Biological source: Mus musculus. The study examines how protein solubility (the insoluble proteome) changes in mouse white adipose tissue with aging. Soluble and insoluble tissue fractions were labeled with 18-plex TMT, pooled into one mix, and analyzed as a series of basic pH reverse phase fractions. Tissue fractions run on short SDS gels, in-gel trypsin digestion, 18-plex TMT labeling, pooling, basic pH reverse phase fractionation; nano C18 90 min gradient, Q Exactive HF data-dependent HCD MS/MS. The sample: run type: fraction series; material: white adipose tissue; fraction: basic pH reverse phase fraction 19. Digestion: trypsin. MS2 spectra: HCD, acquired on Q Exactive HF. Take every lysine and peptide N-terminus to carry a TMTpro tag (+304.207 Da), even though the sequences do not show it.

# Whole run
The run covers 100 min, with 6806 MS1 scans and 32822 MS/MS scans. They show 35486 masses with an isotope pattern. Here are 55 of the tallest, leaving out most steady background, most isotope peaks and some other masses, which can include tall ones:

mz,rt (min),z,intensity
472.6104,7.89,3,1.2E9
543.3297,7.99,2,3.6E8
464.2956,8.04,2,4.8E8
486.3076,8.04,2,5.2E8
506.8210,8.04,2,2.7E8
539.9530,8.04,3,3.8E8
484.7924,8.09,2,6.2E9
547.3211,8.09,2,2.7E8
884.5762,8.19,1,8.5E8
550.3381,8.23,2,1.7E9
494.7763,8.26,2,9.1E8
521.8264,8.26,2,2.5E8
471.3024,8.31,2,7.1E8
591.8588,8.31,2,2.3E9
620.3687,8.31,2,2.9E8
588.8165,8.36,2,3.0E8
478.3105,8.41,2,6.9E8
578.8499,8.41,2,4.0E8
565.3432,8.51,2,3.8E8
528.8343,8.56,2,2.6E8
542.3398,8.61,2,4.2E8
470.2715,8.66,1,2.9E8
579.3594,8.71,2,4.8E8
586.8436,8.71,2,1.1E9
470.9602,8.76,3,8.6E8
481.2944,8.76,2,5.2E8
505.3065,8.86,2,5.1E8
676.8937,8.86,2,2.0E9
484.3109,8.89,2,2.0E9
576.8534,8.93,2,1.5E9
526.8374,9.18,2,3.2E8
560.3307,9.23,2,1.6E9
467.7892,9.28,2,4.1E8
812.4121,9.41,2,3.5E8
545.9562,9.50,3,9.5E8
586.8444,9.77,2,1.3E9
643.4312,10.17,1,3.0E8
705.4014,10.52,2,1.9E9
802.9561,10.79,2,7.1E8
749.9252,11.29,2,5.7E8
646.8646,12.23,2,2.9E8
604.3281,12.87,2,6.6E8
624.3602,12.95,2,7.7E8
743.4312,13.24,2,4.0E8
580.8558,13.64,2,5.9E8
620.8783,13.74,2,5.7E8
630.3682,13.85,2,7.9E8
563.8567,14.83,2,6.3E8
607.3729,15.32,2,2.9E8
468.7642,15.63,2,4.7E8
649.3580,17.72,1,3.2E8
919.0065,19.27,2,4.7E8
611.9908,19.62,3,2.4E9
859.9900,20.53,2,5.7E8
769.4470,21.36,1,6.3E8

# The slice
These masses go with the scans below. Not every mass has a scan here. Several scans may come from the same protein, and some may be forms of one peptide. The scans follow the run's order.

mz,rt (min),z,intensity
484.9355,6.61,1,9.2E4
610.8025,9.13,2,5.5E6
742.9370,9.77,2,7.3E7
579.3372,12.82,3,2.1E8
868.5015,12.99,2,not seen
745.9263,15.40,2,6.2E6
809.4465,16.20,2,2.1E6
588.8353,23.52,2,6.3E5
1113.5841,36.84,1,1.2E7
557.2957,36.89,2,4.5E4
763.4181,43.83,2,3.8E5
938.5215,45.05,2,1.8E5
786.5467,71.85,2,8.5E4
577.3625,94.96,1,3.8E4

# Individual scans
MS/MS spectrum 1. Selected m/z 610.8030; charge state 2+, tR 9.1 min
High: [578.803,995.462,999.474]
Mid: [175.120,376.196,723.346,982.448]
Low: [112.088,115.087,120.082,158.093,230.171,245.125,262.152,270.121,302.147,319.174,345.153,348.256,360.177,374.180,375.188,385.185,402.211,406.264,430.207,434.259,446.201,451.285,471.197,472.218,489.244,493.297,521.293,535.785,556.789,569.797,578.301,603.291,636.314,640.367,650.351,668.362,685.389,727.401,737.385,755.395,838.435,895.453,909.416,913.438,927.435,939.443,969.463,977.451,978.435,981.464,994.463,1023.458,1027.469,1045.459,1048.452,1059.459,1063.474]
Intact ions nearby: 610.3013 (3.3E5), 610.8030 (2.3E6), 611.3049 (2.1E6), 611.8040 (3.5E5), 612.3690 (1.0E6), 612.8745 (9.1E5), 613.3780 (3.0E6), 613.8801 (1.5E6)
Potential peptides: {"ESFSM(ox)GSR": 0.99}
Protein: Seminal vesicle secretory protein 4 (Svs4, P18419)
Labelled peaks:
m/z 112.088: imm(R-NH3)
m/z 120.082: imm(F)
m/z 158.093: y1-NH3
m/z 175.120: y1
m/z 245.125: y2-NH3
m/z 262.152: y2
m/z 302.147: y3-NH3
m/z 319.174: y3
m/z 402.211: y4-CH4SO
m/z 406.264: a1
m/z 434.259: b1
m/z 489.244: y5-CH4SO
m/z 493.297: a2
m/z 521.293: b2
m/z 578.803: prec-CH4SO²⁺
m/z 636.314: y6-CH4SO
m/z 640.367: a3
m/z 650.351: b3-H2O
m/z 668.362: b3
m/z 723.346: y7-CH4SO
m/z 727.401: a4
m/z 737.385: b4-H2O
m/z 755.395: b4
m/z 838.435: b5-CH4SO
m/z 895.453: b6-CH4SO

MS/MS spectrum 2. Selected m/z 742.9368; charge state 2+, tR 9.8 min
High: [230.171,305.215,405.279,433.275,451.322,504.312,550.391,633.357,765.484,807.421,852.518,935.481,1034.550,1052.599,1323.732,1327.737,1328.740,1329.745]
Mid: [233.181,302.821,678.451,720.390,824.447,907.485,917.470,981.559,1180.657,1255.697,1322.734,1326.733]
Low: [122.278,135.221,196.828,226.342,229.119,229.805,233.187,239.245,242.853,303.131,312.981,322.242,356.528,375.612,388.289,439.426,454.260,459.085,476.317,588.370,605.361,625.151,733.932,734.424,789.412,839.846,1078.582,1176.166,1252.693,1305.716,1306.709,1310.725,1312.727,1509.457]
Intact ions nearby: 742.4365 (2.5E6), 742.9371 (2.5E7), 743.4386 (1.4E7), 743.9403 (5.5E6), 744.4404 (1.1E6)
Potential peptides: {"QAESSQVK": 0.99}
Protein: Kininogen, LMW (Q7M084)
Labelled peaks:
m/z 303.131: internal-SSQ
m/z 305.215: whole tag
m/z 405.279: a1
m/z 433.275: b1
m/z 451.322: y1
m/z 476.317: a2
m/z 504.312: b2
m/z 550.391: y2
m/z 605.361: a3
m/z 633.357: b3
m/z 678.451: y3
m/z 720.390: b4
m/z 733.932: prec-H2O²⁺
m/z 734.424: prec-NH3²⁺
m/z 765.484: y4
m/z 789.412: b5-H2O
m/z 807.421: b5
m/z 852.518: y5
m/z 907.485: a6
m/z 917.470: b6-H2O
m/z 935.481: b6
m/z 981.559: y6
m/z 1034.550: b7
m/z 1052.599: y7

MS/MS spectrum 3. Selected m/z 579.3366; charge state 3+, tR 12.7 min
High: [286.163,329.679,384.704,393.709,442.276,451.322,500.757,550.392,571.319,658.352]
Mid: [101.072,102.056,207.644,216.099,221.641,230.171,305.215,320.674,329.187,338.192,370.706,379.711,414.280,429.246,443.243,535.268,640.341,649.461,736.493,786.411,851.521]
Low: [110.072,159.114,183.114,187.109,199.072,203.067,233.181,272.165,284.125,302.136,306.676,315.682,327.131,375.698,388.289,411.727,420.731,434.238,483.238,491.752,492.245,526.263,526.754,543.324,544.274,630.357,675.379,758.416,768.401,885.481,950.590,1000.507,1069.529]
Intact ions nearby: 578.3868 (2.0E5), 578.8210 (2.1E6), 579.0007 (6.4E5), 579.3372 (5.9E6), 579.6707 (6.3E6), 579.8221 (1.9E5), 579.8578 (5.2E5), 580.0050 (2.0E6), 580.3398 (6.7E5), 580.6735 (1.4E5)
Potential peptides: {"HESQVDSVVK": 0.99}
Protein: Receptor expression-enhancing protein (Reep5, G3X8R0)
Labelled peaks:
m/z 101.072: imm(Q)
m/z 102.056: imm(E)
m/z 110.072: imm(H)
m/z 159.114: internal-SV-CO
m/z 187.109: internal-SV
m/z 203.067: internal-DS
m/z 216.099: internal-SQ
m/z 221.641: b1²⁺
m/z 284.125: internal-VDS-H2O
m/z 286.163: b2²⁺
m/z 302.136: internal-VDS
m/z 305.215: whole tag
m/z 320.674: b3-H2O²⁺
m/z 329.679: b3²⁺
m/z 384.704: b4-H2O²⁺
m/z 393.709: b4²⁺
m/z 414.280: a1
m/z 434.238: b5-H2O²⁺
m/z 442.276: b1
m/z 443.243: b5²⁺
m/z 451.322: y1
m/z 491.752: b6-H2O²⁺
m/z 492.245: b6-NH3²⁺
m/z 500.757: b6²⁺
m/z 535.268: b7-H2O²⁺
m/z 543.324: a2
m/z 544.274: b7²⁺
m/z 550.392: y2
m/z 571.319: b2
m/z 630.357: a3
m/z 640.341: b3-H2O
m/z 649.461: y3
m/z 658.352: b3
m/z 736.493: y4
m/z 758.416: a4
m/z 768.401: b4-H2O
m/z 786.411: b4
m/z 851.521: y5
m/z 885.481: b5
m/z 950.590: y6
m/z 1000.507: b6
m/z 1069.529: b7-H2O

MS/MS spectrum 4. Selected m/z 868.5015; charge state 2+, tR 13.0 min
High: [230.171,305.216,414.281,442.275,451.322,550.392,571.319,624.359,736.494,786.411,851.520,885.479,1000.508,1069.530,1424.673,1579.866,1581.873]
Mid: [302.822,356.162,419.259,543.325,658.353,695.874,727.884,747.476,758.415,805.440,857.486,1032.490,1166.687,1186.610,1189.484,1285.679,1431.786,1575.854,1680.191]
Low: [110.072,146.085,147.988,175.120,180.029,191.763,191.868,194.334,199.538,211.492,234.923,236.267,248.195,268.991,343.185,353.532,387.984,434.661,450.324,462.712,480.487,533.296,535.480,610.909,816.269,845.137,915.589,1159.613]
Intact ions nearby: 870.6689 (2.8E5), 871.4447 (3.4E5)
The same neutral mass as scan 3, at another charge and at about the same time. The peaks in common include that scan's b3, b4, b5, b6, y1, y2, y4 and y5.
Potential peptides: {"HESQVDSVVK": 0.99}
Protein: Receptor expression-enhancing protein (Reep5, G3X8R0)
Labelled peaks:
m/z 110.072: imm(H)
m/z 305.216: whole tag
m/z 414.281: a1
m/z 442.275: b1
m/z 451.322: y1
m/z 543.325: a2
m/z 550.392: y2
m/z 571.319: b2
m/z 658.353: b3
m/z 736.494: y4
m/z 758.415: a4
m/z 786.411: b4
m/z 851.520: y5
m/z 857.486: a5
m/z 885.479: b5
m/z 1000.508: b6
m/z 1069.530: b7-H2O
m/z 1186.610: b8
m/z 1285.679: b9

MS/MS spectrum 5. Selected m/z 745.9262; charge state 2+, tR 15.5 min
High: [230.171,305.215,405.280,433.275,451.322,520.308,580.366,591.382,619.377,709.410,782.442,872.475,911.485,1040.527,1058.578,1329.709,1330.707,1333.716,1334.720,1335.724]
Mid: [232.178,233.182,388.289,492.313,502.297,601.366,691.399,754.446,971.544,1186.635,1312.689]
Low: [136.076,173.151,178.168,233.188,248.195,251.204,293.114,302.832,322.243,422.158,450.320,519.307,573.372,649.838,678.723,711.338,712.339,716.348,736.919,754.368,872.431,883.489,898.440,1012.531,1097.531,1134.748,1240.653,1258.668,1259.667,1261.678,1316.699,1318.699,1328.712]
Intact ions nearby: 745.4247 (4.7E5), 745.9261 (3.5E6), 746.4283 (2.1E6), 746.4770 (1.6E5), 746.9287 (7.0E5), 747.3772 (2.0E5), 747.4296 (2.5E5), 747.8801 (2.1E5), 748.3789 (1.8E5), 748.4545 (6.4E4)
Potential peptides: {"QSVYEEK": 0.99}
Protein: Eukaryotic translation initiation factor 3 subunit A (Eif3a, P23116)
Labelled peaks:
m/z 136.076: imm(Y)
m/z 293.114: internal-YE
m/z 305.215: whole tag
m/z 405.280: a1
m/z 422.158: internal-YEE
m/z 433.275: b1
m/z 451.322: y1
m/z 492.313: a2
m/z 502.297: b2-H2O
m/z 520.308: b2
m/z 580.366: y2
m/z 591.382: a3
m/z 601.366: b3-H2O
m/z 619.377: b3
m/z 691.399: y3-H2O
m/z 709.410: y3
m/z 736.919: prec-H2O²⁺
m/z 754.446: a4
m/z 782.442: b4
m/z 872.475: y4
m/z 883.489: a5
m/z 911.485: b5
m/z 971.544: y5
m/z 1012.531: a6
m/z 1040.527: b6
m/z 1058.578: y6

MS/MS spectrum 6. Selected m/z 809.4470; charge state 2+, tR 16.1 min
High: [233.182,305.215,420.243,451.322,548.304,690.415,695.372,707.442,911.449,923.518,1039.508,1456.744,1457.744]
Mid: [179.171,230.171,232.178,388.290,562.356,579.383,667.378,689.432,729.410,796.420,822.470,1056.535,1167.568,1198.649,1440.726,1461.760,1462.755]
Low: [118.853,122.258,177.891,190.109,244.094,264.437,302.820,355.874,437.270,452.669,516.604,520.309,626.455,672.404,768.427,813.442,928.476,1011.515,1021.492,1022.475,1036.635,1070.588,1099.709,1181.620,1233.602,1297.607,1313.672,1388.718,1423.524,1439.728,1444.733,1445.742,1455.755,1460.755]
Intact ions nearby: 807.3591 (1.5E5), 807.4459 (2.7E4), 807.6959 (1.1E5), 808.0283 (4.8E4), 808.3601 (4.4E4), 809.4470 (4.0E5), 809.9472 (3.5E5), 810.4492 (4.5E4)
Potential peptides: {"DQFTDQQK": 0.99}
Protein: Unconventional myosin-Ib (Myo1b, P46735)
Labelled peaks:
m/z 244.094: internal-DQ
m/z 305.215: whole tag
m/z 420.243: b1
m/z 451.322: y1
m/z 520.309: a2
m/z 548.304: b2
m/z 562.356: y2-NH3
m/z 579.383: y2
m/z 667.378: a3
m/z 689.432: y3-H2O
m/z 690.415: y3-NH3
m/z 695.372: b3
m/z 707.442: y3
m/z 768.427: a4
m/z 796.420: b4
m/z 822.470: y4
m/z 911.449: b5
m/z 923.518: y5
m/z 1011.515: a6
m/z 1021.492: b6-H2O
m/z 1022.475: b6-NH3
m/z 1039.508: b6
m/z 1070.588: y6
m/z 1167.568: b7
m/z 1181.620: y7-NH3
m/z 1198.649: y7

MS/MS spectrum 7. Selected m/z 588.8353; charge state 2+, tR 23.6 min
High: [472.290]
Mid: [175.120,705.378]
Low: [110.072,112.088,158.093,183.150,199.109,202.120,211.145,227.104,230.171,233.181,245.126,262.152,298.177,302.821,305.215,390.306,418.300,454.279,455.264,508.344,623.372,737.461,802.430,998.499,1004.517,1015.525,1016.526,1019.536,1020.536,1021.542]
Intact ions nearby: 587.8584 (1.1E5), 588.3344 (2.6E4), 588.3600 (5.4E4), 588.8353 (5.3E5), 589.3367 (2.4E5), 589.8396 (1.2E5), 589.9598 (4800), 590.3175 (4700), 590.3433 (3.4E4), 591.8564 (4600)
Potential peptides: {"LGDDPLSR": 0.99}
Protein: Eukaryotic translation initiation factor 3 subunit A (Eif3a, P23116)
Labelled peaks:
m/z 112.088: imm(R-NH3)
m/z 158.093: y1-NH3
m/z 175.120: y1
m/z 183.150: internal-PL-CO
m/z 211.145: internal-PL
m/z 245.126: y2-NH3
m/z 262.152: y2
m/z 298.177: internal-PLS
m/z 305.215: whole tag
m/z 390.306: a1
m/z 418.300: b1
m/z 454.279: y4-H2O
m/z 455.264: y4-NH3
m/z 472.290: y4
m/z 705.378: b4
m/z 802.430: b5

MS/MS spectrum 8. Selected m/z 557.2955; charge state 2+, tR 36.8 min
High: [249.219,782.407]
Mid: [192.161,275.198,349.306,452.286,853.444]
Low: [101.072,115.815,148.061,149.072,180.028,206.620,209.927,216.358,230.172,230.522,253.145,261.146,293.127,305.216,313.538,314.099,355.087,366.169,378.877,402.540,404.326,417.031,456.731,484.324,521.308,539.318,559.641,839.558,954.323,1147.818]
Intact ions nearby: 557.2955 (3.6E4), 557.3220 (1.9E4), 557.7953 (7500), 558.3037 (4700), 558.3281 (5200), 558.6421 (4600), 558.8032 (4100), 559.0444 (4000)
Potential peptides: {"FSQDALE": 0.98}
Protein: Seminal vesicle secretory protein 4 (Svs4, P18419)
Labelled peaks:
m/z 101.072: imm(Q)
m/z 148.061: y1
m/z 261.146: y2
m/z 305.216: whole tag
m/z 452.286: b1
m/z 521.308: b2-H2O
m/z 539.318: b2
m/z 782.407: b4
m/z 853.444: b5

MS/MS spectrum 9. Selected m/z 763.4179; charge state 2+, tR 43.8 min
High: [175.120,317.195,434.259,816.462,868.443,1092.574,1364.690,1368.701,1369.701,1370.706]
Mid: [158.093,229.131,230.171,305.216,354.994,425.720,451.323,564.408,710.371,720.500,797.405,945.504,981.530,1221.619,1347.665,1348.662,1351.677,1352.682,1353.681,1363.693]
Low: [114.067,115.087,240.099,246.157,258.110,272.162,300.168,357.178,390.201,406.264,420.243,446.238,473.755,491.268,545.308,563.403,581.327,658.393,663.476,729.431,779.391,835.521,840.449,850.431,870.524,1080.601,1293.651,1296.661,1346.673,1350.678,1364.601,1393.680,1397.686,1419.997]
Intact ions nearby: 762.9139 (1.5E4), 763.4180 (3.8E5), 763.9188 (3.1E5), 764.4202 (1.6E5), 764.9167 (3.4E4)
Potential peptides: {"EFESAIVEAAR": 0.99}
Protein: Spliceosome associated factor 3, U4/U6 recycling protein (Sart3, Q9JLI8)
Labelled peaks:
m/z 158.093: y1-NH3
m/z 175.120: y1
m/z 229.131: y2-NH3
m/z 246.157: y2
m/z 272.162: internal-SAI
m/z 300.168: y3-NH3
m/z 305.216: whole tag
m/z 317.195: y3
m/z 406.264: a1
m/z 434.259: b1
m/z 446.238: y4
m/z 545.308: y5
m/z 581.327: b2
m/z 658.393: y6
m/z 710.371: b3
m/z 729.431: y7
m/z 779.391: b4-H2O
m/z 797.405: b4
m/z 816.462: y8
m/z 840.449: a5
m/z 850.431: b5-H2O
m/z 868.443: b5
m/z 945.504: y9
m/z 981.530: b6
m/z 1080.601: b7
m/z 1092.574: y10

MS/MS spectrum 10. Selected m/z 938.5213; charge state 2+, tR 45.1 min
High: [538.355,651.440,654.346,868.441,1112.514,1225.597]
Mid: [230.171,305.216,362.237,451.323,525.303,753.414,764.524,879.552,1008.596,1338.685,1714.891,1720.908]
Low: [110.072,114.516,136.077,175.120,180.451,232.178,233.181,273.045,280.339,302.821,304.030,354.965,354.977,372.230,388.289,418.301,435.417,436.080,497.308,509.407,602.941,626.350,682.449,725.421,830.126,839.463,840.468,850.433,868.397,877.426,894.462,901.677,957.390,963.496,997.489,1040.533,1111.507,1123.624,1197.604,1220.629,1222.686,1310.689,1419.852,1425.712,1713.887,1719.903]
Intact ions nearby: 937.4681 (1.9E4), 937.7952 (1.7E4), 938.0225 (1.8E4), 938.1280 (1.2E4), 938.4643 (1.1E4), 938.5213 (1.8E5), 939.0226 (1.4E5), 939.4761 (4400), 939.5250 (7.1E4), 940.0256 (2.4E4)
Potential peptides: {"GYEVDEDIISK": 0.99}
Protein: Torsin-1A (Tor1a, Q9ER39)
Labelled peaks:
m/z 136.077: imm(Y)
m/z 305.216: whole tag
m/z 362.237: b1
m/z 451.323: y1
m/z 497.308: a2
m/z 525.303: b2
m/z 538.355: y2
m/z 626.350: a3
m/z 651.440: y3
m/z 654.346: b3
m/z 725.421: a4
m/z 753.414: b4
m/z 764.524: y4
m/z 850.433: b5-H2O
m/z 868.441: b5
m/z 879.552: y5
m/z 997.489: b6
m/z 1008.596: y6
m/z 1112.514: b7
m/z 1123.624: y7
m/z 1197.604: a8
m/z 1222.686: y8
m/z 1225.597: b8
m/z 1310.689: a9
m/z 1338.685: b9
m/z 1425.712: b10

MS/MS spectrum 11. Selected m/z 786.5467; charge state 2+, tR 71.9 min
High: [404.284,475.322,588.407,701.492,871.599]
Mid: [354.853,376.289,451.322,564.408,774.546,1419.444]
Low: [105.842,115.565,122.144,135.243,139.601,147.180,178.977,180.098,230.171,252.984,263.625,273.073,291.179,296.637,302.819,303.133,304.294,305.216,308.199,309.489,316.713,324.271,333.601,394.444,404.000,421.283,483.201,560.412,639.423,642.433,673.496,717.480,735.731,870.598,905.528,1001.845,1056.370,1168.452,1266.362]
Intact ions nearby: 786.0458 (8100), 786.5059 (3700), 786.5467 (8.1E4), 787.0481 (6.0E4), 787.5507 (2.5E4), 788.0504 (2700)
Potential peptides: {"VALLPPILK": 0.99}
Protein: F-actin-uncapping protein LRRC16A (Carmil1, Q6EDY6)
Labelled peaks:
m/z 305.216: whole tag
m/z 308.199: internal-LPP
m/z 376.289: a1
m/z 404.284: b1
m/z 421.283: internal-LLPP
m/z 451.322: y1
m/z 475.322: b2
m/z 560.412: a3
m/z 564.408: y2
m/z 588.407: b3
m/z 673.496: a4
m/z 701.492: b4
m/z 774.546: y4
m/z 871.599: y5

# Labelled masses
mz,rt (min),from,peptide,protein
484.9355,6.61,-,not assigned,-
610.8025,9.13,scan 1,ESFSM(ox)GSR,Svs4
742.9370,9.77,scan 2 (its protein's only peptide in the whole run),QAESSQVK,"Kininogen, LMW (Q7M084) (rests on one peptide)"
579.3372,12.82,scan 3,HESQVDSVVK,Reep5
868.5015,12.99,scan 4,HESQVDSVVK,Reep5
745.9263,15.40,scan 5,QSVYEEK,Eif3a
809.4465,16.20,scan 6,DQFTDQQK,Myo1b
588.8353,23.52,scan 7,LGDDPLSR,Eif3a
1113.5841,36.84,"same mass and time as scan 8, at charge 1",FSQDALE,Svs4
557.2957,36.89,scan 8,FSQDALE,Svs4
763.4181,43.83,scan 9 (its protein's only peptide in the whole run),EFESAIVEAAR,Sart3 (rests on one peptide)
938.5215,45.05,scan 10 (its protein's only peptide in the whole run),GYEVDEDIISK,Tor1a (rests on one peptide)
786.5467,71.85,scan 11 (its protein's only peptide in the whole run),VALLPPILK,Carmil1 (rests on one peptide)
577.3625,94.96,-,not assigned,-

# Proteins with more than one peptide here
- Scans 1 and 8: 2 peptides of Seminal vesicle secretory protein 4 (Svs4, P18419). These scans cover residues 37-44 and 107-113 of its 113 residues.
- Scans 5 and 7: 2 peptides of Eukaryotic translation initiation factor 3 subunit A (Eif3a, P23116). These scans cover residues 769-775 and 878-885 of its 1344 residues.